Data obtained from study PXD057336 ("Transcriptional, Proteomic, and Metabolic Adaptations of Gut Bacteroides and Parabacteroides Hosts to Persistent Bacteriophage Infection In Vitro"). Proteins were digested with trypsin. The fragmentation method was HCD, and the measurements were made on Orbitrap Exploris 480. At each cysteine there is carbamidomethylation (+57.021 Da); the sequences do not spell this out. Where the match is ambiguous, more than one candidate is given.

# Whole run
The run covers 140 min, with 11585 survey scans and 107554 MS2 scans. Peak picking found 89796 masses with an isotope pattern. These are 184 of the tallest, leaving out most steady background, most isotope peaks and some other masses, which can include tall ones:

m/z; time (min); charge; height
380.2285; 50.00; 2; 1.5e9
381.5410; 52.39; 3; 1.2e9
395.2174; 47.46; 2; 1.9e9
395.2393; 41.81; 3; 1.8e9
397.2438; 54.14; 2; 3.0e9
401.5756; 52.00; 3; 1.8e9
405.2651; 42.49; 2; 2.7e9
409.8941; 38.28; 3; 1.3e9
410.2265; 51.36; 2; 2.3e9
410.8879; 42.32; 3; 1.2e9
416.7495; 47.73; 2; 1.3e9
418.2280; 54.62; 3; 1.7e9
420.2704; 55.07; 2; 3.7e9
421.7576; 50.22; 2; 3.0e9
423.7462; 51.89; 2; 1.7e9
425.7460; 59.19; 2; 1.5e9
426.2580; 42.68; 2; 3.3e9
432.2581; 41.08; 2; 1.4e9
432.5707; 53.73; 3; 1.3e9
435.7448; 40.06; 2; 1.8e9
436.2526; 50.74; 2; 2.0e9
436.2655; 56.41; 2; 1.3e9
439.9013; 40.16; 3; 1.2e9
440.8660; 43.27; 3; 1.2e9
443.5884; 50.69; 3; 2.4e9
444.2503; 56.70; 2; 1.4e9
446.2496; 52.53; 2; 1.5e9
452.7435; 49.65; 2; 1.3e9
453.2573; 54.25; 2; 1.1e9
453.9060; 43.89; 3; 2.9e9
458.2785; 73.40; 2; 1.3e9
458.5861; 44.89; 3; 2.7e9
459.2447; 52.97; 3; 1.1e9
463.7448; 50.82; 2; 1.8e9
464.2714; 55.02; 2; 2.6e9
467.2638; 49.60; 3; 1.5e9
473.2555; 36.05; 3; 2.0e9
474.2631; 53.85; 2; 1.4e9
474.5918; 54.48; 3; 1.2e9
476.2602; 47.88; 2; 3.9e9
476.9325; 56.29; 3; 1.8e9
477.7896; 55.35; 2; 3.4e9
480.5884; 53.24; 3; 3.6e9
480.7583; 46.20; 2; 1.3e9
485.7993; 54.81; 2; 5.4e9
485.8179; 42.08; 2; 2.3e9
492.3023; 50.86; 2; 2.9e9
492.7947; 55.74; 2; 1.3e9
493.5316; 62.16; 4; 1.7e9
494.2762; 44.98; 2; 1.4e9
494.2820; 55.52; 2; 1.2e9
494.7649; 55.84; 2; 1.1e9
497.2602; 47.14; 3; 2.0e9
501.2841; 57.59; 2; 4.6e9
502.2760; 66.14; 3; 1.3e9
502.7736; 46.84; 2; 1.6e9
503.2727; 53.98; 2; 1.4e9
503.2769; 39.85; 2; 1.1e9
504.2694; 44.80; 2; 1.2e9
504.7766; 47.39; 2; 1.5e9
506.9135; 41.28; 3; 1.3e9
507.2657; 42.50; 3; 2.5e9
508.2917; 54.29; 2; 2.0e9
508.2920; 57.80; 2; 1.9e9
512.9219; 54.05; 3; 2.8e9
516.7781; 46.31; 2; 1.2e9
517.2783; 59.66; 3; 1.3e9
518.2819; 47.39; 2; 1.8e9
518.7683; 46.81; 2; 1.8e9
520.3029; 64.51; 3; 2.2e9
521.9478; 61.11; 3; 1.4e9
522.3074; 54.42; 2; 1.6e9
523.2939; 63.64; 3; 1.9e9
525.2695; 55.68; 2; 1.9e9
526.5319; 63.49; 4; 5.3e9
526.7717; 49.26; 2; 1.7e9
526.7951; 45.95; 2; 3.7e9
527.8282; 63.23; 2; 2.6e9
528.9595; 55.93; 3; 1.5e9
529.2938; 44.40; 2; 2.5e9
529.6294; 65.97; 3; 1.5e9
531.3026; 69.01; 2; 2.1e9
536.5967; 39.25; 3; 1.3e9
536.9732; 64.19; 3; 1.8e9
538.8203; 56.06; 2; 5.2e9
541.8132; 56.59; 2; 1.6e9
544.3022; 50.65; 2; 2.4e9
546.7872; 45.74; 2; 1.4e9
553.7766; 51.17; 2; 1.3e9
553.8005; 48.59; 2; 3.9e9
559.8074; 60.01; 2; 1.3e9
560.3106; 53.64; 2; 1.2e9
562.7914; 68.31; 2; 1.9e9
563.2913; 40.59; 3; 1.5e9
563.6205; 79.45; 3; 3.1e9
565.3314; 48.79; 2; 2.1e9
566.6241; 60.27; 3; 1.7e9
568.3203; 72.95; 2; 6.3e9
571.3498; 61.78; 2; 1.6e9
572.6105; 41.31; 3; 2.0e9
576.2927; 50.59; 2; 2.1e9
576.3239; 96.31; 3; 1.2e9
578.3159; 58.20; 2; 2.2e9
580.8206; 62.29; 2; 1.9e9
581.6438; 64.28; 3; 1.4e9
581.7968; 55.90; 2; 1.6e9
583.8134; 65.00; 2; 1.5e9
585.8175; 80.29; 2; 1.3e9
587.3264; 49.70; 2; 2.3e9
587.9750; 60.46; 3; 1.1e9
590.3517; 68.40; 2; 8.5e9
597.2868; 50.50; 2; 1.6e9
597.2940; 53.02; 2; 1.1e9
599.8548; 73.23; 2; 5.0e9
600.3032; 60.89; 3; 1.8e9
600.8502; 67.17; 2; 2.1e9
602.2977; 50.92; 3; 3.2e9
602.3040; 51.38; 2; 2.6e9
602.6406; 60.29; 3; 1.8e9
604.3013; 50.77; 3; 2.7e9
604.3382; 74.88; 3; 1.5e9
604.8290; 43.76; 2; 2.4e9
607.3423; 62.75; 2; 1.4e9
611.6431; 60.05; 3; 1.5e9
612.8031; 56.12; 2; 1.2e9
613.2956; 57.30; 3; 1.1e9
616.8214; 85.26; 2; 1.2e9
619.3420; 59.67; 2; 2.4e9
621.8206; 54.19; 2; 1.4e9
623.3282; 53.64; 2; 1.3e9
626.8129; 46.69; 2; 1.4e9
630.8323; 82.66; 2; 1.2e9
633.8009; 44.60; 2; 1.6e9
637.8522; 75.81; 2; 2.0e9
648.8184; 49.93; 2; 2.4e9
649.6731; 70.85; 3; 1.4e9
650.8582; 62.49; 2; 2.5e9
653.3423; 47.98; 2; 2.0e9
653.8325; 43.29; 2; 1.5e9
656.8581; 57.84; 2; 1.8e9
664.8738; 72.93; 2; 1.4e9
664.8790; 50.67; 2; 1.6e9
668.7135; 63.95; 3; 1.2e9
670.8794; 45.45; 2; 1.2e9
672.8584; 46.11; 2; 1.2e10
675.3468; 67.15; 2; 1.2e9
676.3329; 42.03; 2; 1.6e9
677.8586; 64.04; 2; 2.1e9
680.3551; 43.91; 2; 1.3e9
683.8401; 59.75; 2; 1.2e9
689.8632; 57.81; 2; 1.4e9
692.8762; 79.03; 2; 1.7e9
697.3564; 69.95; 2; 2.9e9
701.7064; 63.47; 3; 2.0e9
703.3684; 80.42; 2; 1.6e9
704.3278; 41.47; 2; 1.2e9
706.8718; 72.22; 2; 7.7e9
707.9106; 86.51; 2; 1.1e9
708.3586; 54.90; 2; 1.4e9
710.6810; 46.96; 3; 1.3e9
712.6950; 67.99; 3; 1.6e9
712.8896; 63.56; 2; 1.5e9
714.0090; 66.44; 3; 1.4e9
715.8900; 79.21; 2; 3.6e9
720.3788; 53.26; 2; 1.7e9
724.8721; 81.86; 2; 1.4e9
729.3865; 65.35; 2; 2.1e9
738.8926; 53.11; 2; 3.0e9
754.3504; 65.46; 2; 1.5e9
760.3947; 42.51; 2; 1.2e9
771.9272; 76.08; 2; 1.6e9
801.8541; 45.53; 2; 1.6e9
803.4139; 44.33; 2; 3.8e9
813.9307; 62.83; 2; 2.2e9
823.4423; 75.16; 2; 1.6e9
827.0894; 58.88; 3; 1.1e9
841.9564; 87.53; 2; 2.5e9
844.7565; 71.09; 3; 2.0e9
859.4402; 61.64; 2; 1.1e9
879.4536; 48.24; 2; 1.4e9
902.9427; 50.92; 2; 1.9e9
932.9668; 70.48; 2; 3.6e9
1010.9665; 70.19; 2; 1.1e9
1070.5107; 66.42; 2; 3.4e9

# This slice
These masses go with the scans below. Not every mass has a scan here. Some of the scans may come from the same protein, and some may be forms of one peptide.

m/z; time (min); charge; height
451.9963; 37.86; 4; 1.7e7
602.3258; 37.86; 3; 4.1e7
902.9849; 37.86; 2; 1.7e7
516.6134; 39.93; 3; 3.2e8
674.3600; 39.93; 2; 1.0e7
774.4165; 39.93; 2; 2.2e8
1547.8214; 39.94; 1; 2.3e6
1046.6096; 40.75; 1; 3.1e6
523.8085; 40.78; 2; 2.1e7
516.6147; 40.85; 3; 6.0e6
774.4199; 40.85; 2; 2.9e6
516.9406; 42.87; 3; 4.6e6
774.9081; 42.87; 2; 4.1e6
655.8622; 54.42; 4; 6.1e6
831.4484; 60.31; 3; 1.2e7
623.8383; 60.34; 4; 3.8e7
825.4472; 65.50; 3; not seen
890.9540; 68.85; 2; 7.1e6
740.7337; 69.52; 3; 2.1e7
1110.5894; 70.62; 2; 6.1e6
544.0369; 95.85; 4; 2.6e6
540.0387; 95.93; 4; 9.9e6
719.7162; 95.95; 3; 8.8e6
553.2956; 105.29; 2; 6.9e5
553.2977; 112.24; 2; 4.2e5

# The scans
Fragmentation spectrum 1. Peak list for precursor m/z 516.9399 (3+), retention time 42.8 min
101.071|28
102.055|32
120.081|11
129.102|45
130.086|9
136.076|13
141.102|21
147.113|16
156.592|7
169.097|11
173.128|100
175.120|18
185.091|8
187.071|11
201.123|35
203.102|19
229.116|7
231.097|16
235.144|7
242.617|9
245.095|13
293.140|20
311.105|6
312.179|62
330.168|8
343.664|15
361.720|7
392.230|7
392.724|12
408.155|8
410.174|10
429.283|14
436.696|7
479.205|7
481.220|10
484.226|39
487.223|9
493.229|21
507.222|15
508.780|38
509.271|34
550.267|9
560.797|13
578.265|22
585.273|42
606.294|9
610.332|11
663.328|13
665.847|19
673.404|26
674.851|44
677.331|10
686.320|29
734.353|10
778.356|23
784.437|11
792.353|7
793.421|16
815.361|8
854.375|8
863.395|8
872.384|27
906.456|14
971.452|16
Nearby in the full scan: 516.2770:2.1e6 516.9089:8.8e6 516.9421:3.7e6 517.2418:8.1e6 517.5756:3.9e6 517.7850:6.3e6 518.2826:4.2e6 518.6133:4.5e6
Hits: {"TVEVTLKN[Deamidated]EQGTTK": "probable, 95%"}
Protein: PDZ domain-containing protein (DWW10_21410, A0A412XUF4, Bacteroides intestinalis)
Peak identities: 101.071: immonium Q; 102.055: immonium E; 129.102: y1-H2O+; 130.086: y1-NH3+; 147.113: y1+; 173.128: a2+; 201.123: b2+; 330.168: b3+; 560.797: y10++; 610.332: y11++; 663.328: y6+; 665.847: y12-H2O++; 674.851: y12++; 778.356: y7+; 906.456: y8+

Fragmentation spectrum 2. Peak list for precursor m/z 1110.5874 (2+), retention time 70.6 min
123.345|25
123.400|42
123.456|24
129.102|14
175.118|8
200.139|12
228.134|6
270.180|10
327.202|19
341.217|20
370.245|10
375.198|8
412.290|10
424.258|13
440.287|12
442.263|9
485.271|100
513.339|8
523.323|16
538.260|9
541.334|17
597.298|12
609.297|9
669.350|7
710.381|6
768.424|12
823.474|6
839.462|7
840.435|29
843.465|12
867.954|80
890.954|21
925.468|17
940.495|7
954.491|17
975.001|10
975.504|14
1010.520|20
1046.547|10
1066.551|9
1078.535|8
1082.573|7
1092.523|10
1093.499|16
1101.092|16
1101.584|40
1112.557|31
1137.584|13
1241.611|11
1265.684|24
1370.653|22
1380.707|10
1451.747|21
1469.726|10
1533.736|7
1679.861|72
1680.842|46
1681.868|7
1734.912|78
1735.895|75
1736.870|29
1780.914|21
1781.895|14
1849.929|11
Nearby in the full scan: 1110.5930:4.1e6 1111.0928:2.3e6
Hits: {"LGVAVTPLVEEPGDTQRPVDK": "probable, 90%"}
Protein: PDZ domain-containing protein (DWW10_21410, A0A412XUF4, Bacteroides intestinalis)
Peak identities: 129.102: y1-H2O+; 228.134: int(GVA); 270.180: b3+; 327.202: int(GVAV); 341.217: b4+; 412.290: a5+; 440.287: b5+; 513.339: a6+; 523.323: b6-H2O+; 541.334: b6+; 840.435: y15++; 843.465: y7+; 890.954: y16++; 940.495: y17++; 1101.584: p-H2O++; 1112.557: y10+; 1241.611: y11+; 1370.653: y12+; 1469.726: y13+; 1679.861: y15+; 1780.914: y16+
Likely also present: AKAVDPSVADKANELISTYAR (2+), giving 175.118: y1+; 200.139: b2+; 370.245: b4+; 485.271: b5+; 597.298: y5+; 710.381: y6+; 768.424: b8+; 839.462: b9+; 954.491: b10+; 1066.551: y9+; 1137.584: y10+; 1265.684: y11+; 1380.707: y12+; 1451.747: y13+; 1849.929: y17+

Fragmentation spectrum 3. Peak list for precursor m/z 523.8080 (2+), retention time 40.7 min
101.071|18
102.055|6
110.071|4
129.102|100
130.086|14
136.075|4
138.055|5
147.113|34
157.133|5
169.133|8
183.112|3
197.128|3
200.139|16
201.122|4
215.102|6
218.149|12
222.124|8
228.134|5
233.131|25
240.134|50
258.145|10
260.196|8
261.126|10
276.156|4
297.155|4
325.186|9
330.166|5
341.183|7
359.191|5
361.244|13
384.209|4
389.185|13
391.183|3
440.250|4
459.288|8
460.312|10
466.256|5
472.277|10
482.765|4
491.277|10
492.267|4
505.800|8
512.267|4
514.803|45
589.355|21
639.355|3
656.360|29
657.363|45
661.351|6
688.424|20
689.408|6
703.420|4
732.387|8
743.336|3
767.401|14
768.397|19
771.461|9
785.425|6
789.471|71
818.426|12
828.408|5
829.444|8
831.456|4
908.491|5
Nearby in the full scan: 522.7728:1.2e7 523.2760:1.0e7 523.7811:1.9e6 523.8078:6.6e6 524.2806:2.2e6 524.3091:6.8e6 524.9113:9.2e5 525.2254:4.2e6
Hits: {"EKTVEVTLK": "confident, 99%"}
Protein: PDZ domain-containing protein (DWW10_21410, A0A412XUF4, Bacteroides intestinalis)
Peak identities: 102.055: a1+; 129.102: y1-H2O+; 130.086: y1-NH3+; 147.113: y1+; 183.112: int(TV-H2O); 201.122: int(TV); 240.134: b2-H2O+; 258.145: b2+; 260.196: y2+; 330.166: int(TVE); 341.183: b3-H2O+; 359.191: b3+; 361.244: y3+; 440.250: b4-H2O+; 459.288: y8++; 460.312: y4+; 514.803: p-H2O++; 589.355: y5+; 688.424: y6+; 771.461: y7-H2O+; 789.471: y7+

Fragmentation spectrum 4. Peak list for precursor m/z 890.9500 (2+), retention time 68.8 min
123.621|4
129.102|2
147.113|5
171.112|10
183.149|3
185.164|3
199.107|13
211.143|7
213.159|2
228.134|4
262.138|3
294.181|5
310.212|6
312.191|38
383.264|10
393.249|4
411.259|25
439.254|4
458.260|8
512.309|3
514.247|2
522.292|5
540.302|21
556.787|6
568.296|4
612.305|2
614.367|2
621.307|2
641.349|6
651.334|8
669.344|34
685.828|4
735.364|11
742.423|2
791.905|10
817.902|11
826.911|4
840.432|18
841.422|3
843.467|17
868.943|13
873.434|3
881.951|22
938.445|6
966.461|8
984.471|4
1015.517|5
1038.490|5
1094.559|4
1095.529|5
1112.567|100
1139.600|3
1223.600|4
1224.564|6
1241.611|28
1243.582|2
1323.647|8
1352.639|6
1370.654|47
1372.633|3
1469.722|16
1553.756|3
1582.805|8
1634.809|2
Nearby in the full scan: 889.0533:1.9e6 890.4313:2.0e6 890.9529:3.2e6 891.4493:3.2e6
Against scan 2, this peptide measures about 439.27 Da lighter. The peaks in common include scan 2's y7+, y10+, y11+, y12+, y13+ and y15++.
Hits: {"TPLVEEPGDTQRPVDK": "confident, 99%"}
Protein: PDZ domain-containing protein (DWW10_21410, A0A412XUF4, Bacteroides intestinalis)
Peak identities: 129.102: y1-H2O+; 147.113: y1+; 171.112: a2+; 183.149: int(PL-CO); 185.164: int(LV-CO); 199.107: b2+; 211.143: int(PL); 213.159: int(LV); 262.138: y2+; 294.181: b3-H2O+; 310.212: int(PLV); 312.191: b3+; 383.264: a4+; 393.249: b4-H2O+; 411.259: b4+; 439.254: int(PLVE); 458.260: y4+; 512.309: a5+; 522.292: b5-H2O+; 540.302: b5+; 556.787: y10++; 568.296: int(PLVEE); 612.305: y11-H2O++; 614.367: y5+; 621.307: y11++; 641.349: a6+; 651.334: b6-H2O+; 669.344: b6+; 685.828: y12++; 735.364: y13++; 742.423: y6+; 791.905: y14++; 817.902: b15++; 840.432: y15++; 843.467: y7+; 881.951: p-H2O++; 938.445: b9+; 1015.517: y9+; 1094.559: y10-H2O+; 1112.567: y10+; 1223.600: y11-H2O+; 1241.611: y11+; 1323.647: b12+; 1352.639: y12-H2O+; 1370.654: y12+; 1469.722: y13+; 1582.805: y14+; 1634.809: b15+

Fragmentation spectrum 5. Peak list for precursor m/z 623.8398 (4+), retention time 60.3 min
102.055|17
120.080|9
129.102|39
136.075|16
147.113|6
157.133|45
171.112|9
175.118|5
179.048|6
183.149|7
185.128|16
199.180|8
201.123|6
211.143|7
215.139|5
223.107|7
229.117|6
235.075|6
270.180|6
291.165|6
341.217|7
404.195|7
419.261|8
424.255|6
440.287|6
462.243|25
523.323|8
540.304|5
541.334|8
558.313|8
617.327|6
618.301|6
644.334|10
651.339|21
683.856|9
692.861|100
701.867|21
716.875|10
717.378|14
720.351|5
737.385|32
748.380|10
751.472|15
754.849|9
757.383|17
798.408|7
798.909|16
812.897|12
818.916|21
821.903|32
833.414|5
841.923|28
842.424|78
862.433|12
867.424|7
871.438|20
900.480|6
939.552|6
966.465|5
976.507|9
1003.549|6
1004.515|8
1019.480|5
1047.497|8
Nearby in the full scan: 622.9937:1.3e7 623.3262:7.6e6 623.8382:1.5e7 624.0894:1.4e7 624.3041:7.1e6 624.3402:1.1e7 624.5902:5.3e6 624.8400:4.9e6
Relative to scan 2, the neutral mass is about 272.17 Da heavier. Shared peaks include scan 2's b3+, b4+, b5+ and b6+. Moved by the same mass, divided by the ion's charge: that scan's y15++ to 976.507 (y18++ here).
Hits: {"LGVAVTPLVEEPGDTQRPVDKSGK": "confident, 99%"}
Protein: PDZ domain-containing protein (DWW10_21410, A0A412XUF4, Bacteroides intestinalis)
Peak identities: 102.055: immonium E; 129.102: y1-H2O+; 147.113: y1+; 171.112: b2+; 183.149: int(PL-CO); 201.123: int(VT); 211.143: int(PL); 229.117: int(VE); 270.180: b3+; 291.165: y3+; 341.217: b4+; 419.261: y4+; 440.287: b5+; 462.243: y13+++; 523.323: b6-H2O+; 541.334: b6+; 558.313: y10++; 644.334: y12++; 651.339: y18+++; 683.856: y13-H2O++; 692.861: y13++; 748.380: y14-H2O++; 751.472: b8+; 757.383: y14++; 812.897: y15-H2O++; 821.903: y15++; 862.433: y16-H2O++; 871.438: y16++; 976.507: y18++

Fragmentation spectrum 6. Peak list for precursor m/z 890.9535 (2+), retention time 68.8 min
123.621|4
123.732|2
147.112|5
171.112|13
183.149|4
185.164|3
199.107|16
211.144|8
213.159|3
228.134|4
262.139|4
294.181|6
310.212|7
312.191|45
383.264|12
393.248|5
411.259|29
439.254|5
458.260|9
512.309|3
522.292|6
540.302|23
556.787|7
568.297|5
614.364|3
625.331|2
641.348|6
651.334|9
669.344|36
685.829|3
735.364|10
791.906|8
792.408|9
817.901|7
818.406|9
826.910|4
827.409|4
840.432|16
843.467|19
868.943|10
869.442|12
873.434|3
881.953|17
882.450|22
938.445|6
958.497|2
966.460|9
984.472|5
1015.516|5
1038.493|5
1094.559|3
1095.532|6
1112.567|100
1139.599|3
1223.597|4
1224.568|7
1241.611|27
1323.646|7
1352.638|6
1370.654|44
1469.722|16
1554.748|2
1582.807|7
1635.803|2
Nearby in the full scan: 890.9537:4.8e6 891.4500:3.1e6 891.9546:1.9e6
Same precursor as scan 4 and at about the same time. Recurring here: scan 4's y11+, y12+, y12++, y13+, y13++, y14+, y14++ and y15++.
Hits: {"TPLVEEPGDTQRPVDK": "confident, 99%"}
Protein: PDZ domain-containing protein (DWW10_21410, A0A412XUF4, Bacteroides intestinalis)
Peak identities: 147.112: y1+; 171.112: a2+; 183.149: int(PL-CO); 185.164: int(LV-CO); 199.107: b2+; 211.144: int(PL); 213.159: int(LV); 262.139: y2+; 294.181: b3-H2O+; 310.212: int(PLV); 312.191: b3+; 383.264: a4+; 393.248: b4-H2O+; 411.259: b4+; 439.254: int(PLVE); 458.260: y4+; 512.309: a5+; 522.292: b5-H2O+; 540.302: b5+; 556.787: y10++; 568.297: int(PLVEE); 614.364: y5+; 641.348: a6+; 651.334: b6-H2O+; 669.344: b6+; 685.829: y12++; 735.364: y13++; 791.906: y14++; 792.408: y14++ 13C; 817.901: b15++; 818.406: b15++ 13C; 840.432: y15++; 843.467: y7+; 881.953: p-H2O++; 882.450: p-NH3++; 938.445: b9+; 958.497: y8+; 1015.516: y9+; 1094.559: y10-H2O+; 1095.532: y10-NH3+; 1112.567: y10+; 1223.597: y11-H2O+; 1241.611: y11+; 1323.646: b12+; 1352.638: y12-H2O+; 1370.654: y12+; 1469.722: y13+; 1582.807: y14+

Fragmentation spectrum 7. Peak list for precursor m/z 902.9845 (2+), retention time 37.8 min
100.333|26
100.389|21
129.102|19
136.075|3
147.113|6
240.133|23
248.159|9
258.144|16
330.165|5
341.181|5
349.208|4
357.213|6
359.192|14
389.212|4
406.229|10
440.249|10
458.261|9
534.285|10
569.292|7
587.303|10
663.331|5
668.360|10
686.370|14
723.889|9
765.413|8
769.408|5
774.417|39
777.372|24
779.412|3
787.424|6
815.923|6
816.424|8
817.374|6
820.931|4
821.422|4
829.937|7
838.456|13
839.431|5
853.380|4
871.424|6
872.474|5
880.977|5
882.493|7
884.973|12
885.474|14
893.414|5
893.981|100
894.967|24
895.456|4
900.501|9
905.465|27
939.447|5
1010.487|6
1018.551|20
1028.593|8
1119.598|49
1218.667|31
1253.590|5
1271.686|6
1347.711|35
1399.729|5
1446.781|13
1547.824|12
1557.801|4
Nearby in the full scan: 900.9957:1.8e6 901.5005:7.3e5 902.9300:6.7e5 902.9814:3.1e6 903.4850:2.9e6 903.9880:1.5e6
Relative to scan 3, the neutral mass is about 758.35 Da heavier. Recurring here: scan 3's b2+, b3+ and y1+. Shifted by that mass: scan 3's y2+ to 1018.551 (y9+ here), y3+ to 1119.598 (y10+ here), y4+ to 1218.667 (y11+ here), y5+ to 1347.711 (y12+ here), y6+ to 1446.781 (y13+ here).
Hits: {"EKTVEVTLKNEQGTTK": "confident, 99%"}
Protein: PDZ domain-containing protein (DWW10_21410, A0A412XUF4, Bacteroides intestinalis)
Peak identities: 129.102: y1-H2O+; 147.113: y1+; 240.133: b2-H2O+; 248.159: y2+; 258.144: b2+; 330.165: int(TVE); 341.181: b3-H2O+; 349.208: y3+; 359.192: b3+; 406.229: y4+; 440.249: b4-H2O+; 458.261: b4+; 534.285: y5+; 569.292: b5-H2O+; 587.303: b5+; 663.331: y6+; 668.360: b6-H2O+; 686.370: b6+; 723.889: y13++; 765.413: y14-H2O++; 769.408: b7-H2O+; 774.417: y14++; 777.372: y7+; 779.412: b14++; 787.424: b7+; 820.931: b15-H2O++; 821.422: b15-NH3++; 829.937: b15++; 838.456: y15++; 882.493: b8-H2O+; 893.981: p-H2O++; 900.501: b8+; 905.465: y8+; 1018.551: y9+; 1028.593: b9+; 1119.598: y10+; 1218.667: y11+; 1271.686: b11+; 1347.711: y12+; 1399.729: b12+; 1446.781: y13+; 1547.824: y14+; 1557.801: b14+

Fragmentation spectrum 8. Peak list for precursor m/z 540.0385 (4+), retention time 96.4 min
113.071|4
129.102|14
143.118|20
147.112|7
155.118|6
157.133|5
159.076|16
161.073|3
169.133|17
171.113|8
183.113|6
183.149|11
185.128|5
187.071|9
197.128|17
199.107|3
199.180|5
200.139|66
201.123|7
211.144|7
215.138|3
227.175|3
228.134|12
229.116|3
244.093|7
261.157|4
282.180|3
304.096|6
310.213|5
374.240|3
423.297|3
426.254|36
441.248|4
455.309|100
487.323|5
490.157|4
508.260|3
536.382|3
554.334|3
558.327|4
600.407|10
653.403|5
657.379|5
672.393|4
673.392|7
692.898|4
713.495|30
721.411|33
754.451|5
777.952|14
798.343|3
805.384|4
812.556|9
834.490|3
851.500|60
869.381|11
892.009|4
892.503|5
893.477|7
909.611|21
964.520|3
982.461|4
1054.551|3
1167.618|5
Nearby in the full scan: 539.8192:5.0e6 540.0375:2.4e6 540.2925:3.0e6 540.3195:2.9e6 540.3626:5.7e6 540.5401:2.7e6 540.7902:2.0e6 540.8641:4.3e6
Hits: {"DAGMDILGAAFRPIPDELKK": "probable, 90%"}
Protein: PDZ domain-containing protein (DWW10_21410, A0A412XUF4, Bacteroides intestinalis)
Peak identities: 129.102: y1-H2O+; 147.112: y1+; 159.076: a2+; 187.071: b2+; 244.093: b3+; 490.157: b5+; 657.379: y11++; 692.898: y12++; 721.411: y13++; 777.952: y14++; 834.490: y15++; 892.009: y16++; 892.503: y16++ 13C
Likely also present: GIPVILLLNK (2+), giving 171.113: b2+; 261.157: y2+; 374.240: y3+; 487.323: y4+; 600.407: y5+; 713.495: y6+; 812.556: y7+; 909.611: y8+

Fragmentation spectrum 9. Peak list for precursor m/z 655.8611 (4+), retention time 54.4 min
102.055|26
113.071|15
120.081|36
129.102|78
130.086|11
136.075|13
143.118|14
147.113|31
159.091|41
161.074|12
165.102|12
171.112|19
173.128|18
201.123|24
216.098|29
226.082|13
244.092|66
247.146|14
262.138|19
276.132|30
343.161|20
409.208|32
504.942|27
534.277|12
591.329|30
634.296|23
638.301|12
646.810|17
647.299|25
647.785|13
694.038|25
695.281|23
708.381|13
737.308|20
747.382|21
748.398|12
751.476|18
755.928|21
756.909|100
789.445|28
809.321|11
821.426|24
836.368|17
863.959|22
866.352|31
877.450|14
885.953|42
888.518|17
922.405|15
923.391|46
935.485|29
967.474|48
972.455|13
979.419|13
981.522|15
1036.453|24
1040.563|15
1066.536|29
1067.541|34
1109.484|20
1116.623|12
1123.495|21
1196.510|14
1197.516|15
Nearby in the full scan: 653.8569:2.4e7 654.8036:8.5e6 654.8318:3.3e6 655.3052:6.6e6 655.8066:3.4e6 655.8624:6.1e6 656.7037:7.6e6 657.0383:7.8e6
Against scan 5, the neutral mass is about 128.09 Da heavier. The peaks in common include scan 5's b2+, b8+ and y1+. Shifted by that mass, divided by the ion's charge: scan 5's y12++ to 708.381 (y13++ here), y13++ to 756.909 (y14++ here), y13+++ to 504.942 (y14+++ here), y14++ to 821.426 (y15++ here), y15++ to 885.953 (y16++ here).
Hits: {"LGVAVTPLVEEPGDTQRPVDKSGKK": "probable, 90%"}
Protein: PDZ domain-containing protein (DWW10_21410, A0A412XUF4, Bacteroides intestinalis)
Peak identities: 102.055: immonium E; 129.102: y1-H2O+; 130.086: y1-NH3+; 143.118: a2+; 147.113: y1+; 171.112: b2+; 504.942: y14+++; 694.038: y19+++; 708.381: y13++; 748.398: y14-NH3++; 751.476: b8+; 756.909: y14++; 821.426: y15++; 885.953: y16++; 935.485: y17++; 1040.563: y19++
Likely also present: LKDTPTPVEVVTANDIKK (3+), giving 789.445: y7+; 888.518: y8+; 981.522: b9+; 1116.623: y10+

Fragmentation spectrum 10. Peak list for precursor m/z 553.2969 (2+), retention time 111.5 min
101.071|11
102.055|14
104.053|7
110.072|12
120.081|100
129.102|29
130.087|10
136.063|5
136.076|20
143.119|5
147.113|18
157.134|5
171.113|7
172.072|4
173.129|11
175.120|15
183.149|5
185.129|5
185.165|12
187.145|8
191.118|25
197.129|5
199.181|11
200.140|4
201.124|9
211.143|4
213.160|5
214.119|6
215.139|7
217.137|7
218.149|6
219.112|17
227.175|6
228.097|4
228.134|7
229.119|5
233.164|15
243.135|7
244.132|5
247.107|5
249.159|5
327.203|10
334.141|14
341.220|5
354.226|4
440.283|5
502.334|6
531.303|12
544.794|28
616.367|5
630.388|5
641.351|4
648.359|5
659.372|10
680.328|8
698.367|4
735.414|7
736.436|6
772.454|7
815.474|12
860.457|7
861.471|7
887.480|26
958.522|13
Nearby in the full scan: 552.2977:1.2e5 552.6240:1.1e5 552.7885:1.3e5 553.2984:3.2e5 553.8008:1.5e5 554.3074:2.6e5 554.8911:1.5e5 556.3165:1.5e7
Hits: {"FADLQEALAK": "confident, 99%"}
Protein: PDZ domain-containing protein (DWW10_21410, A0A412XUF4, Bacteroides intestinalis)
Peak identities: 101.071: immonium Q; 102.055: immonium E; 120.081: immonium F; 129.102: y1-H2O+; 130.087: y1-NH3+; 147.113: y1+; 157.134: int(AL-CO); 185.129: int(AL); 191.118: a2+; 200.140: y2-H2O+; 201.124: y2-NH3+; 218.149: y2+; 219.112: b2+; 229.119: int(DL); 334.141: b3+; 659.372: y6+; 772.454: y7+; 887.480: y8+; 958.522: y9+

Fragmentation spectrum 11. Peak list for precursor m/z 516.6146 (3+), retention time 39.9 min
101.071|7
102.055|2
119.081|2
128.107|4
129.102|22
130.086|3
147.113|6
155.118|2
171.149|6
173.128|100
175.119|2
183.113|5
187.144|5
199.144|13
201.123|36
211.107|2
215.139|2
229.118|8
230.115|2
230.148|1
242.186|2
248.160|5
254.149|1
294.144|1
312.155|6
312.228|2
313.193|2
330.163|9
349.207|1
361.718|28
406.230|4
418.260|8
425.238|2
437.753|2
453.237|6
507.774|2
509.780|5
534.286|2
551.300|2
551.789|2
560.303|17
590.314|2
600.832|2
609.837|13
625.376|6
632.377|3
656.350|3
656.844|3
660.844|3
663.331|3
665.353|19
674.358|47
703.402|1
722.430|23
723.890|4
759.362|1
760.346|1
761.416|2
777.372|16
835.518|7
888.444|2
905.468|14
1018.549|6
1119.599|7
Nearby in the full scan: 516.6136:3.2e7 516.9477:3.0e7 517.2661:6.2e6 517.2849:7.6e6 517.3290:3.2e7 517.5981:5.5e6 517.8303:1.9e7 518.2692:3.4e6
Compared with scan 1, the neutral mass is about 0.98 Da lighter. The peaks in common include scan 1's b2+, b3+, y1+ and y6+. Shifted by that mass, divided by the ion's charge: scan 1's y7+ to 777.372, y8+ to 905.468, y10++ to 560.303, y11++ to 609.837, y12++ to 674.358.
Hits: {"TVEVTLKNEQGTTK": "confident, 99%"}
Protein: PDZ domain-containing protein (DWW10_21410, A0A412XUF4, Bacteroides intestinalis)
Peak identities: 101.071: immonium Q; 102.055: immonium E; 129.102: y1-H2O+; 130.086: y1-NH3+; 147.113: y1+; 173.128: a2+; 183.113: b2-H2O+; 187.144: int(TL-CO); 201.123: b2+; 211.107: int(VE-H2O); 215.139: int(TL); 229.118: int(VE); 230.148: y2-H2O+; 242.186: int(LK); 248.160: y2+; 312.155: b3-H2O+; 330.163: b3+; 349.207: y3+; 406.230: y4+; 453.237: y8++; 507.774: b9++; 509.780: y9++; 534.286: y5+; 551.300: y10-H2O++; 551.789: y10-NH3++; 560.303: y10++; 600.832: y11-H2O++; 609.837: y11++; 663.331: y6+; 665.353: y12-H2O++; 674.358: y12++; 723.890: y13++; 759.362: y7-H2O+; 760.346: y7-NH3+; 777.372: y7+; 888.444: y8-NH3+; 905.468: y8+; 1018.549: y9+; 1119.599: y10+
Likely also present: VVLPPQKPR (2+), giving 175.119: y1+; 199.144: b2+; 312.228: b3+; 625.376: y5+; 722.430: y6+; 835.518: y7+

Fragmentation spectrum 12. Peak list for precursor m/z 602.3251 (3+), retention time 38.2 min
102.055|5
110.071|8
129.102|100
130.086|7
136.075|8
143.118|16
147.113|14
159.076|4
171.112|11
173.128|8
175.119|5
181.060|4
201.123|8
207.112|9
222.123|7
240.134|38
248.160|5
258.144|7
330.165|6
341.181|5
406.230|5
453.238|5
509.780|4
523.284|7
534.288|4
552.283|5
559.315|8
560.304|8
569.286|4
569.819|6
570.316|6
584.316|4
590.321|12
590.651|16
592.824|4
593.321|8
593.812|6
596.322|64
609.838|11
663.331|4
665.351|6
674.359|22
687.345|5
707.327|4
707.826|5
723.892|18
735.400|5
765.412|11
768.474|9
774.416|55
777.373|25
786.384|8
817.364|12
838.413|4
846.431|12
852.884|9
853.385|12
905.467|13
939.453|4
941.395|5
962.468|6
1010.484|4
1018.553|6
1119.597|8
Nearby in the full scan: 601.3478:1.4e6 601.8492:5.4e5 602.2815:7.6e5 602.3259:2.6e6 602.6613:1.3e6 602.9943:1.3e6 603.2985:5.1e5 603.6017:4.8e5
The same neutral mass as scan 7, at another charge and at about the same time. Shared peaks include scan 7's y5+, y6+, y7+, y8+, y9+, y10+, y13++ and y14++.
Hits: {"EKTVEVTLKNEQGTTK": "confident, 99%"}
Protein: PDZ domain-containing protein (DWW10_21410, A0A412XUF4, Bacteroides intestinalis)
Peak identities: 102.055: a1+; 129.102: y1-H2O+; 130.086: y1-NH3+; 147.113: y1+; 159.076: int(GT); 173.128: int(TV-CO); 201.123: int(TV); 240.134: b2-H2O+; 248.160: y2+; 258.144: b2+; 330.165: int(TVE); 341.181: b3-H2O+; 406.230: y4+; 453.238: y8++; 509.780: y9++; 534.288: y5+; 559.315: y15+++; 560.304: y10++; 596.322: p-H2O+++; 609.838: y11++; 663.331: y6+; 665.351: y12-H2O++; 674.359: y12++; 723.892: y13++; 765.412: y14-H2O++; 774.416: y14++; 777.373: y7+; 905.467: y8+; 1018.553: y9+; 1119.597: y10+

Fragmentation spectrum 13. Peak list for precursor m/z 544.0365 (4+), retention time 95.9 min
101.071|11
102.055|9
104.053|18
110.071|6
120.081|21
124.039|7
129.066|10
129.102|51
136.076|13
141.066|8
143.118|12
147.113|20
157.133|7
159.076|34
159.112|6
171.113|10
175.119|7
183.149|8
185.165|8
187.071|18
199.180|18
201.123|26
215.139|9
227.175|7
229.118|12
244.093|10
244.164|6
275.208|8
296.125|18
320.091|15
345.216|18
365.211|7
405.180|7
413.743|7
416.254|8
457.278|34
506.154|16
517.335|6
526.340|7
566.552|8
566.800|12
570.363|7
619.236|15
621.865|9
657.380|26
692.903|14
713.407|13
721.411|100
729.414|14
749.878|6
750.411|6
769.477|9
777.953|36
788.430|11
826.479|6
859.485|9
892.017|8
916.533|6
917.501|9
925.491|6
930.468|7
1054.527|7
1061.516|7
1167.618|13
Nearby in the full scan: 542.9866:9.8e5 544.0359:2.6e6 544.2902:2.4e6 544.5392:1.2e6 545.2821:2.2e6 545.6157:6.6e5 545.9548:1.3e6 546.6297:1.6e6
Against scan 8, the neutral mass is about 15.99 Da heavier. The peaks in common include that scan's b2+, b3+, y1+, y11++, y12++, y13++, y14++ and y16++. Moved by the same mass: that scan's b5+ to 506.154.
Hits: {"DAGM[Oxidation]DILGAAFRPIPDELKK": "confident, 99%"}
Protein: PDZ domain-containing protein (DWW10_21410, A0A412XUF4, Bacteroides intestinalis)
Peak identities: 101.071: int(AG-CO); 102.055: immonium E; 104.053: immonium M; 120.081: immonium F; 129.066: int(AG); 129.102: y1-H2O+; 143.118: int(LG-CO); 147.113: y1+; 159.076: a2+; 171.113: int(LG); 187.071: b2+; 199.180: int(IL-CO); 201.123: int(DI-CO); 227.175: int(IL); 229.118: int(DI); 244.093: b3+; 275.208: y2+; 320.091: int(GM[Oxidation]D); 365.211: y6++; 506.154: b5+; 517.335: y4+; 619.236: b6+; 621.865: y10++; 657.380: y11++; 692.903: y12++; 721.411: y13++; 729.414: y6+; 777.953: y14++; 892.017: y16++
Likely also present: MGNLKDLASMIPGVGK (3+), giving 457.278: y5+; 570.363: y6+; 788.430: y8+; 930.468: b9+; 1061.516: b10+

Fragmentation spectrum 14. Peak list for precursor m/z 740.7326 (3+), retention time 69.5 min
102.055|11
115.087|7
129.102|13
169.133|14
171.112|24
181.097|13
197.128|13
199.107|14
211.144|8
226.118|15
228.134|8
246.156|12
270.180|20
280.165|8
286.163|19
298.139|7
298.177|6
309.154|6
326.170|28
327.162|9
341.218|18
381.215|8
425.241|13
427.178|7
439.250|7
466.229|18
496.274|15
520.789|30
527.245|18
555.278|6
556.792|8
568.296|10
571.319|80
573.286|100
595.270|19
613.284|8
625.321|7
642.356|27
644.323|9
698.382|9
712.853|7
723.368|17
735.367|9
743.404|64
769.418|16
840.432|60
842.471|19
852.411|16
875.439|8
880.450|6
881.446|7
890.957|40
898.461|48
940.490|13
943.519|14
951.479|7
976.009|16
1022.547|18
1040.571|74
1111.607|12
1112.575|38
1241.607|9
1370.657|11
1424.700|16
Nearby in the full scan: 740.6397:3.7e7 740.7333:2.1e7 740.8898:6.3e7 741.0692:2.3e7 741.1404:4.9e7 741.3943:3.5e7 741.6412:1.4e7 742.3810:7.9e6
The same neutral mass as scan 2, in a different charge state. The peaks in common include that scan's b3+, b4+, y10+, y11+, y12+, y15++, y16++ and y17++.
Hits: {"LGVAVTPLVEEPGDTQRPVDK": "probable, 90%"}
Protein: PDZ domain-containing protein (DWW10_21410, A0A412XUF4, Bacteroides intestinalis)
Peak identities: 102.055: immonium E; 129.102: y1-H2O+; 171.112: b2+; 228.134: int(GVA); 270.180: b3+; 280.165: int(VTP-H2O); 298.177: int(VTP); 341.218: b4+; 556.792: y10++; 568.296: int(PLVEE); 735.367: y13++; 840.432: y15++; 890.957: y16++; 940.490: y17++; 976.009: y18++; 1112.575: y10+; 1241.607: y11+; 1370.657: y12+
Likely also present: AKQQELAEPQTAEPVEVAPTVTAPVEAR (4+), giving 246.156: y2+; 571.319: y5+; 642.356: y6+; 698.382: b6+; 743.404: y7+; 769.418: b7+; 842.471: y8+; 898.461: b8+; 943.519: y9+; 1040.571: y10+; 1111.607: y11+; 1424.700: b13+

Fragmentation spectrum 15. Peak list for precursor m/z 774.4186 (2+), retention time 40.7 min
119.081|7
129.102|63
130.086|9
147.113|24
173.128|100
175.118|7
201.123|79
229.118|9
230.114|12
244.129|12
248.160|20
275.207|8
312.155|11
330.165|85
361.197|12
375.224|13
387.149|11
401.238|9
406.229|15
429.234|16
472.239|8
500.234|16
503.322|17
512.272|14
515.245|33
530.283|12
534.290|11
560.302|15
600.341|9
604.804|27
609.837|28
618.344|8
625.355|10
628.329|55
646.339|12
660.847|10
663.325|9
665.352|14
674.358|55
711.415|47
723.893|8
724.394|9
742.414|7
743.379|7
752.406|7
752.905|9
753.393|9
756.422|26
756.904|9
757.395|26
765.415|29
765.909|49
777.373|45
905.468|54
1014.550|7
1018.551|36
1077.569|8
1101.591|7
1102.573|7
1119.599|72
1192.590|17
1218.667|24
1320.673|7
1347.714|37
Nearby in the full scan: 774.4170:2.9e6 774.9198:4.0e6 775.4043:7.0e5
The same neutral mass as scan 11, at another charge. The peaks in common include scan 11's y7+, y8+, y9+, y10+, y10++, y11++, y12++ and y13++.
Hits: {"TVEVTLKNEQGTTK": "confident, 99%"}
Protein: PDZ domain-containing protein (DWW10_21410, A0A412XUF4, Bacteroides intestinalis)
Peak identities: 129.102: y1-H2O+; 130.086: y1-NH3+; 147.113: y1+; 173.128: a2+; 201.123: b2+; 229.118: int(VE); 248.160: y2+; 312.155: b3-H2O+; 330.165: b3+; 401.238: a4+; 406.229: y4+; 429.234: b4+; 512.272: b5-H2O+; 530.283: b5+; 534.290: y5+; 560.302: y10++; 609.837: y11++; 625.355: b6-H2O+; 663.325: y6+; 665.352: y12-H2O++; 674.358: y12++; 723.893: y13++; 724.394: y13++ 13C; 765.415: p-H2O++; 765.909: p-NH3++; 777.373: y7+; 905.468: y8+; 1014.550: b9+; 1018.551: y9+; 1101.591: y10-H2O+; 1102.573: y10-NH3+; 1119.599: y10+; 1218.667: y11+; 1347.714: y12+

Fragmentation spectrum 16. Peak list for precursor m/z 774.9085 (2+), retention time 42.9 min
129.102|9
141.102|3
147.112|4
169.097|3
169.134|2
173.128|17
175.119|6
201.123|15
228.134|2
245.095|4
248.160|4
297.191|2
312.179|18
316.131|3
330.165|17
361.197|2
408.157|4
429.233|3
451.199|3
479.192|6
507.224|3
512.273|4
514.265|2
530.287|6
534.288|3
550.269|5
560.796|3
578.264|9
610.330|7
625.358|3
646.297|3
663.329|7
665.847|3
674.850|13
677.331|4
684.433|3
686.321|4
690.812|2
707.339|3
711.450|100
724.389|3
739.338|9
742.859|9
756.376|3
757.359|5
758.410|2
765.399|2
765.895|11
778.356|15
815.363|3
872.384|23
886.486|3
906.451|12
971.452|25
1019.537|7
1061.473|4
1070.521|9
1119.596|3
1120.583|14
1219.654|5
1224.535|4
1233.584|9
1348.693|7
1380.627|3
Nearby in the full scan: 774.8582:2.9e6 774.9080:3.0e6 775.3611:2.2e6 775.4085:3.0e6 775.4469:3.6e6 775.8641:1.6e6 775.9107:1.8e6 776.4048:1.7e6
Same neutral mass as scan 1, in a different charge state and at about the same time. Shared peaks include scan 1's b3+, y1+, y6+, y7+, y8+, y10++, y11++ and y12++.
Hits: {"TVEVTLKN[Deamidated]EQGTTK": "confident, 99%"}
Protein: PDZ domain-containing protein (DWW10_21410, A0A412XUF4, Bacteroides intestinalis)
Peak identities: 129.102: y1-H2O+; 147.112: y1+; 173.128: a2+; 201.123: b2+; 248.160: y2+; 330.165: b3+; 429.233: b4+; 512.273: b5-H2O+; 530.287: b5+; 534.288: y5+; 560.796: y10++; 610.330: y11++; 625.358: b6-H2O+; 646.297: y6-NH3+; 663.329: y6+; 665.847: y12-H2O++; 674.850: y12++; 724.389: y13++; 778.356: y7+; 886.486: b8+; 906.451: y8+; 1019.537: y9+; 1120.583: y10+; 1219.654: y11+; 1348.693: y12+

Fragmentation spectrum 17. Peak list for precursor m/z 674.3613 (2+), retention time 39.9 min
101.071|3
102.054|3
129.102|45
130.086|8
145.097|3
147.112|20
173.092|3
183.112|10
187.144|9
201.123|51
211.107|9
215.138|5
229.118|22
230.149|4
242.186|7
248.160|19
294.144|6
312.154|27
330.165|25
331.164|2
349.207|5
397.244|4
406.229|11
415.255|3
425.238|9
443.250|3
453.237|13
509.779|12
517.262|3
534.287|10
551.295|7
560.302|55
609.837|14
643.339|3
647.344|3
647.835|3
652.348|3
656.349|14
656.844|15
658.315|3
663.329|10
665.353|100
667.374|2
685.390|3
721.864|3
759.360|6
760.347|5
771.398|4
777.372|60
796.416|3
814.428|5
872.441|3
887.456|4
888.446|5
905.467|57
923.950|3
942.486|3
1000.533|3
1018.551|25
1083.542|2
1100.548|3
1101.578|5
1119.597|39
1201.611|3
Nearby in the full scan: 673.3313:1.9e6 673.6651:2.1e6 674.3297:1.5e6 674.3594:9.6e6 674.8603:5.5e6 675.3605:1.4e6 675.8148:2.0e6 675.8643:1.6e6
Against scan 11, this peptide measures about 200.11 Da lighter. The two peak together, so the shorter may have broken off the longer in the ion source. Shared peaks include that scan's y7+, y8+, y8++, y9+, y9++, y10+, y10++ and y11++.
Hits: {"EVTLKNEQGTTK": "confident, 99%"}
Protein: PDZ domain-containing protein (DWW10_21410, A0A412XUF4, Bacteroides intestinalis)
Peak identities: 101.071: immonium Q; 102.054: a1+; 129.102: y1-H2O+; 130.086: y1-NH3+; 147.112: y1+; 187.144: int(TL-CO); 201.123: a2+; 211.107: b2-H2O+; 215.138: int(TL); 229.118: b2+; 230.149: y2-H2O+; 242.186: int(LK); 248.160: y2+; 312.154: b3-H2O+; 330.165: b3+; 349.207: y3+; 406.229: y4+; 415.255: a4+; 425.238: b4-H2O+; 443.250: b4+; 453.237: y8++; 509.779: y9++; 517.262: y5-NH3+; 534.287: y5+; 551.295: y10-H2O++; 560.302: y10++; 609.837: y11++; 663.329: y6+; 665.353: p-H2O++; 667.374: b6-H2O+; 685.390: b6+; 759.360: y7-H2O+; 760.347: y7-NH3+; 777.372: y7+; 796.416: b7-H2O+; 814.428: b7+; 887.456: y8-H2O+; 888.446: y8-NH3+; 905.467: y8+; 942.486: b8+; 1000.533: y9-H2O+; 1018.551: y9+; 1100.548: b10+; 1101.578: y10-H2O+; 1119.597: y10+; 1201.611: b11+

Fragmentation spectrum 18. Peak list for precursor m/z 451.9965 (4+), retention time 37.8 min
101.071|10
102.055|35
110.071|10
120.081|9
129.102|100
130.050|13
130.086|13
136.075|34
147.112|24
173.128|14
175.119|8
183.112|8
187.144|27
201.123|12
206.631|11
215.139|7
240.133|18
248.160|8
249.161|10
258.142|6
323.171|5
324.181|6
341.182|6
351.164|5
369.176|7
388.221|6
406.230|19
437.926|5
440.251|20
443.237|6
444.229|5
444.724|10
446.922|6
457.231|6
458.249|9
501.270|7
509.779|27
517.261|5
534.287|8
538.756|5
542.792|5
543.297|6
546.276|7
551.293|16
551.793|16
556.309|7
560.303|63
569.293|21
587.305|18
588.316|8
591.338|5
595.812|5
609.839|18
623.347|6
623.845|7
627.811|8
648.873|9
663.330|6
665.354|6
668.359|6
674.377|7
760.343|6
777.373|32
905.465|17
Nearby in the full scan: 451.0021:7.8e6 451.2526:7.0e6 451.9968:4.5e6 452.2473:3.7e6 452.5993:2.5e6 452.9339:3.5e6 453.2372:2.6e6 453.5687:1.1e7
The same neutral mass as scan 7, at another charge and at about the same time. Recurring here: that scan's b5+, y1+, y2+, y4+, y5+, y6+, y7+ and y8+.
Hits: {"EKTVEVTLKNEQGTTK": "confident, 99%"}
Protein: PDZ domain-containing protein (DWW10_21410, A0A412XUF4, Bacteroides intestinalis)
Peak identities: 101.071: immonium Q; 102.055: a1+; 129.102: y1-H2O+; 130.086: y1-NH3+; 147.112: y1+; 173.128: int(TV-CO); 183.112: int(TV-H2O); 187.144: int(TL-CO); 201.123: int(TV); 215.139: int(TL); 240.133: b2-H2O+; 248.160: y2+; 258.142: b2+; 341.182: b3-H2O+; 388.221: y4-H2O+; 406.230: y4+; 440.251: b4-H2O+; 444.229: y8-H2O++; 444.724: y8-NH3++; 501.270: y9-NH3++; 509.779: y9++; 517.261: y5-NH3+; 534.287: y5+; 551.293: y10-H2O++; 551.793: y10-NH3++; 560.303: y10++; 569.293: b5-H2O+; 587.305: b5+; 609.839: y11++; 663.330: y6+; 665.354: y12-H2O++; 668.359: b6-H2O+; 760.343: y7-NH3+; 777.373: y7+; 905.465: y8+

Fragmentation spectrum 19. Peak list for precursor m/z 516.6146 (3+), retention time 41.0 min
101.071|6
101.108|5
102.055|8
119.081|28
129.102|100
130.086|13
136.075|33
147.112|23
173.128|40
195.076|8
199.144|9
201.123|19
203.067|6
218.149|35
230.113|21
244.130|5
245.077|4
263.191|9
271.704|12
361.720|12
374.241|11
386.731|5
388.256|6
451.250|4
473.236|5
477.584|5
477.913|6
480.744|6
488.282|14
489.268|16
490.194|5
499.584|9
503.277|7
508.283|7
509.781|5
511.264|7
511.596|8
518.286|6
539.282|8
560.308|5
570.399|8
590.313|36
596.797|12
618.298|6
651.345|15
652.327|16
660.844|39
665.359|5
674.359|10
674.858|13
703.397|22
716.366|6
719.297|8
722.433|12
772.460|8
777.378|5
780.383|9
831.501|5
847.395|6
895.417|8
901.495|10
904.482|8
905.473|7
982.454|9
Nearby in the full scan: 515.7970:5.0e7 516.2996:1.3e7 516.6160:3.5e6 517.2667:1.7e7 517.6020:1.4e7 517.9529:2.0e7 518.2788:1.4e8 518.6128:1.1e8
Same precursor as scan 11. The peaks in common include that scan's b2+, y1+, y7+, y8+, y9++, y10++ and y12++.
Hits: {"TVEVTLKNEQGTTK": "probable, 90%"}
Protein: PDZ domain-containing protein (DWW10_21410, A0A412XUF4, Bacteroides intestinalis)
Peak identities: 101.071: immonium Q; 101.108: immonium K; 102.055: immonium E; 129.102: y1-H2O+; 130.086: y1-NH3+; 147.112: y1+; 173.128: a2+; 201.123: b2+; 509.781: y9++; 560.308: y10++; 665.359: y12-H2O++; 674.359: y12++; 674.858: y12++ 13C; 777.378: y7+; 905.473: y8+

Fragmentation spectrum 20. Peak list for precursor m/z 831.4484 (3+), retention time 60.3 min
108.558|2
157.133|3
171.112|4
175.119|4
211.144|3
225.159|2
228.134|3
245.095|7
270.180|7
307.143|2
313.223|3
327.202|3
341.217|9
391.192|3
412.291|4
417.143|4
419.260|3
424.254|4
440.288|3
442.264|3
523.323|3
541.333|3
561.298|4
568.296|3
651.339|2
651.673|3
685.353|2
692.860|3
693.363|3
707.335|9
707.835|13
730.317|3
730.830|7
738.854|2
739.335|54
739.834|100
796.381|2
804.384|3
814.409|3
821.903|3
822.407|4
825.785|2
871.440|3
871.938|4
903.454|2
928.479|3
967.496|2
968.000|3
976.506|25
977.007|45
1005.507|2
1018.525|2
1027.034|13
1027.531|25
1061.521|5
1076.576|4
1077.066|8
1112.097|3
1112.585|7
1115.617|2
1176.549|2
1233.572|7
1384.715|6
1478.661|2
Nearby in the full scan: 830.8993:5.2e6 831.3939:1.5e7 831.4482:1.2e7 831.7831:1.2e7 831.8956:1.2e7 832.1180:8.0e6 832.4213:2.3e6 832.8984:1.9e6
The same neutral mass as scan 5, at another charge and at about the same time. Shared peaks include that scan's b4+, b5+, b6+, y4+, y13++, y15++, y16++ and y18++.
Hits: {"LGVAVTPLVEEPGDTQRPVDKSGK": "probable, 90%"}
Protein: PDZ domain-containing protein (DWW10_21410, A0A412XUF4, Bacteroides intestinalis)
Peak identities: 171.112: b2+; 228.134: int(GVA); 270.180: b3+; 313.223: a4+; 327.202: int(GVAV); 341.217: b4+; 412.291: a5+; 419.260: y4+; 440.288: b5+; 523.323: b6-H2O+; 541.333: b6+; 568.296: int(PLVEE); 692.860: y13++; 693.363: y13++ 13C; 821.903: y15++; 822.407: y15++ 13C; 871.440: y16++; 871.938: y16++ 13C; 967.496: y18-H2O++; 968.000: y18-NH3++; 976.506: y18++; 977.007: y18++ 13C; 1018.525: y19-NH3++; 1027.034: y19++; 1027.531: y19++ 13C; 1115.617: y10+; 1384.715: y13+
Likely also present: ALPM[Oxidation]GNGTVQDAVTDR (2+), giving 175.119: y1+; 391.192: y3+; 561.298: y5+; 804.384: y7+; 903.454: y8+; 1061.521: y10+

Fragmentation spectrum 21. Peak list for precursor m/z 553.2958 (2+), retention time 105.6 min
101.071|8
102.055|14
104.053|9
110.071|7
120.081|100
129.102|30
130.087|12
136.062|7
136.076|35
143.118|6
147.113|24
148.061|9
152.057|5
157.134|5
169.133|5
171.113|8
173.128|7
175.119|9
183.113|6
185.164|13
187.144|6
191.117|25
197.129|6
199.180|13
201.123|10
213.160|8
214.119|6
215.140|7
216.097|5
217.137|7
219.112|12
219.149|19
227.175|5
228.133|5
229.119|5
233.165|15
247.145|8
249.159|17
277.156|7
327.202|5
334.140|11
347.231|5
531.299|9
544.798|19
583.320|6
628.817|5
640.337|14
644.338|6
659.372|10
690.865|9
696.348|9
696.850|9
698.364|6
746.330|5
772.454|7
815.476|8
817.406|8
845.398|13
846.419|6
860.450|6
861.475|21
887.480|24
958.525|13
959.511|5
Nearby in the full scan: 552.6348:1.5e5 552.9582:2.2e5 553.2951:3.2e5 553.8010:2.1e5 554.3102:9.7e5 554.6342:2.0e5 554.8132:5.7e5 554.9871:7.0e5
Same precursor as scan 10, but 6 min earlier. The peaks in common include scan 10's b2+, b3+, y1+, y6+, y7+, y8+ and y9+.
Hits: {"FADLQEALAK": "confident, 99%"}
Protein: PDZ domain-containing protein (DWW10_21410, A0A412XUF4, Bacteroides intestinalis)
Peak identities: 101.071: immonium Q; 102.055: immonium E; 120.081: immonium F; 129.102: y1-H2O+; 130.087: y1-NH3+; 147.113: y1+; 191.117: a2+; 201.123: y2-NH3+; 219.112: b2+; 334.140: b3+; 659.372: y6+; 772.454: y7+; 887.480: y8+; 958.525: y9+

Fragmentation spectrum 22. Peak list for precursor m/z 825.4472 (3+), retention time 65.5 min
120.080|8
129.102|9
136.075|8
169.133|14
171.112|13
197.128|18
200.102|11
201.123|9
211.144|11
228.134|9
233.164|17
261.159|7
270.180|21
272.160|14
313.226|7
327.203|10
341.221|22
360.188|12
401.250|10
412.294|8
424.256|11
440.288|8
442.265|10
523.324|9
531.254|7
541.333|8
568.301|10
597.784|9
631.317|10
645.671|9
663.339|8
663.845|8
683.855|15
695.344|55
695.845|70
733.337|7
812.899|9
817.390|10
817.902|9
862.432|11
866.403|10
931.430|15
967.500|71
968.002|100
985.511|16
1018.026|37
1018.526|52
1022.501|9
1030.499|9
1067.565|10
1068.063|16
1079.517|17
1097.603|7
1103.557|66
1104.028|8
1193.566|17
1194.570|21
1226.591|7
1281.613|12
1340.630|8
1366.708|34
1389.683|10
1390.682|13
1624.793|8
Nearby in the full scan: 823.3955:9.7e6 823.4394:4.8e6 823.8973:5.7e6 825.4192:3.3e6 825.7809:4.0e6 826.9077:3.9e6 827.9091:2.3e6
Hits: {"LGVAVTPLVEEPGDTQRPVDKS[Dehydrated]GK": "unlikely, 25%", "LGVAVTPLVEEPGDT[Dehydrated]QRPVDKSGK": "unlikely, 5%", "LGVAVTPLVEEPGDTQRPVD[Dehydrated]KSGK": "unlikely, 5%", "other": "likely, 65%"}
Too few site-determining ions to place the modification firmly.
Protein: PDZ domain-containing protein (DWW10_21410, A0A412XUF4, Bacteroides intestinalis), if the peptide is right
Peak identities for the leading candidate: 129.102: y1-H2O+; 171.112: b2+; 228.134: int(GVA); 270.180: b3+; 272.160: int(AVT); 313.226: a4+; 327.203: int(GVAV); 341.221: b4+; 401.250: y4+; 412.294: a5+; 440.288: b5+; 523.324: b6-H2O+; 541.333: b6+; 683.855: y13++; 812.899: y15++; 862.432: y16++; 967.500: y18++; 968.002: y18++ 13C; 1018.026: y19++; 1018.526: y19++ 13C; 1067.565: y20++; 1068.063: y20++ 13C; 1097.603: y10+; 1366.708: y13+; 1624.793: y15+

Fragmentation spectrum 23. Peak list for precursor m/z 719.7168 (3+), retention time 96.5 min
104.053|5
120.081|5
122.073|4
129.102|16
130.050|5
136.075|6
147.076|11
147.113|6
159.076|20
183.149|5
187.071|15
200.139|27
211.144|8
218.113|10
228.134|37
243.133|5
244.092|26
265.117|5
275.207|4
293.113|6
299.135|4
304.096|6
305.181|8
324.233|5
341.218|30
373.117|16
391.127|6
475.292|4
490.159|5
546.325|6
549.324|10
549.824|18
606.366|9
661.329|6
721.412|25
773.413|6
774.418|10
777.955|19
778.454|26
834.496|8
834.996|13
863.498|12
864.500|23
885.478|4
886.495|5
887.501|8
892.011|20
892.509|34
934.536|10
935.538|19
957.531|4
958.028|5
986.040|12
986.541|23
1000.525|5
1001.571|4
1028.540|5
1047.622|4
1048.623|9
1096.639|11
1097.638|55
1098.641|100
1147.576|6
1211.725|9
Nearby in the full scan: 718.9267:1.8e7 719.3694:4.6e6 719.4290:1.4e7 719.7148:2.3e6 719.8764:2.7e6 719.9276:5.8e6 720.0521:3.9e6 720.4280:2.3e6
Same neutral mass as scan 8, at another charge and at about the same time. Recurring here: scan 8's b2+, b3+, b5+, y1+, y13++, y14++, y15++ and y16++.
Hits: {"DAGMDILGAAFRPIPDELKK": "probable, 90%"}
Protein: PDZ domain-containing protein (DWW10_21410, A0A412XUF4, Bacteroides intestinalis)
Peak identities: 104.053: immonium M; 120.081: immonium F; 129.102: y1-H2O+; 147.113: y1+; 159.076: a2+; 187.071: b2+; 244.092: b3+; 275.207: y2+; 304.096: int(GMD); 490.159: b5+; 721.412: y13++; 777.955: y14++; 778.454: y14++ 13C; 834.496: y15++; 834.996: y15++ 13C; 892.011: y16++; 892.509: y16++ 13C; 957.531: y17++; 958.028: y17++ 13C; 986.040: y18++; 986.541: y18++ 13C
Likely also present: ENM[Oxidation]LAGFIAGITGK (2+), giving 305.181: y3+; 391.127: b3+; 546.325: y6+; 863.498: y9+; 934.536: y10+; 1047.622: y11+

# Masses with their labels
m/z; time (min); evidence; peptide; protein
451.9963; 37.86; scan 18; EKTVEVTLKNEQGTTK; PDZ domain-containing protein (A0A412XUF4)
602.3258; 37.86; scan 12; EKTVEVTLKNEQGTTK; PDZ domain-containing protein (A0A412XUF4)
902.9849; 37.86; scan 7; EKTVEVTLKNEQGTTK; PDZ domain-containing protein (A0A412XUF4)
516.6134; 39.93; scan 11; TVEVTLKNEQGTTK; PDZ domain-containing protein (A0A412XUF4)
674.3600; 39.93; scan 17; EVTLKNEQGTTK; PDZ domain-containing protein (A0A412XUF4)
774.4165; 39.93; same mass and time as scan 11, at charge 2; TVEVTLKNEQGTTK; PDZ domain-containing protein (A0A412XUF4)
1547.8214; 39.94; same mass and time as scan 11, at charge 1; TVEVTLKNEQGTTK; PDZ domain-containing protein (A0A412XUF4)
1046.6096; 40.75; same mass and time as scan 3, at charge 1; EKTVEVTLK; PDZ domain-containing protein (A0A412XUF4)
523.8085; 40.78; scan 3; EKTVEVTLK; PDZ domain-containing protein (A0A412XUF4)
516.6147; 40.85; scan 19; TVEVTLKNEQGTTK; PDZ domain-containing protein (A0A412XUF4)
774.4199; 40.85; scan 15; TVEVTLKNEQGTTK; PDZ domain-containing protein (A0A412XUF4)
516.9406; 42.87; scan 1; TVEVTLKN[Deamidated]EQGTTK; PDZ domain-containing protein (A0A412XUF4)
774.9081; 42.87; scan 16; TVEVTLKN[Deamidated]EQGTTK; PDZ domain-containing protein (A0A412XUF4)
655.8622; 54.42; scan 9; LGVAVTPLVEEPGDTQRPVDKSGKK; PDZ domain-containing protein (A0A412XUF4)
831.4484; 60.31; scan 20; LGVAVTPLVEEPGDTQRPVDKSGK; PDZ domain-containing protein (A0A412XUF4)
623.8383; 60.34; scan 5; LGVAVTPLVEEPGDTQRPVDKSGK; PDZ domain-containing protein (A0A412XUF4)
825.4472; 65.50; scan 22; LGVAVTPLVEEPGDTQRPVDKS[Dehydrated]GK (only a guess); PDZ domain-containing protein (A0A412XUF4), if the peptide is right
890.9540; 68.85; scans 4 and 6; TPLVEEPGDTQRPVDK; PDZ domain-containing protein (A0A412XUF4)
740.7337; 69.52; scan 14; LGVAVTPLVEEPGDTQRPVDK; PDZ domain-containing protein (A0A412XUF4)
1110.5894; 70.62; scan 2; LGVAVTPLVEEPGDTQRPVDK; PDZ domain-containing protein (A0A412XUF4)
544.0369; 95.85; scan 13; DAGM[Oxidation]DILGAAFRPIPDELKK; PDZ domain-containing protein (A0A412XUF4)
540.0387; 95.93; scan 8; DAGMDILGAAFRPIPDELKK; PDZ domain-containing protein (A0A412XUF4)
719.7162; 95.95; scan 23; DAGMDILGAAFRPIPDELKK; PDZ domain-containing protein (A0A412XUF4)
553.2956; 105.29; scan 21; FADLQEALAK; PDZ domain-containing protein (A0A412XUF4)
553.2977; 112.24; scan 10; FADLQEALAK; PDZ domain-containing protein (A0A412XUF4)

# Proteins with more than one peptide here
- Scans 1, 2, 3, 4, 5, 6, 7, 8, 9, 10, 11, 12, 13, 14, 15, 16, 17, 18, 19, 20, 21 and 23: 10 peptides of PDZ domain-containing protein (DWW10_21410, A0A412XUF4, Bacteroides intestinalis). These scans cover residues 306-330, 381-390, 407-422 and 426-445 of its 524 residues. Scan 22 may belong here too.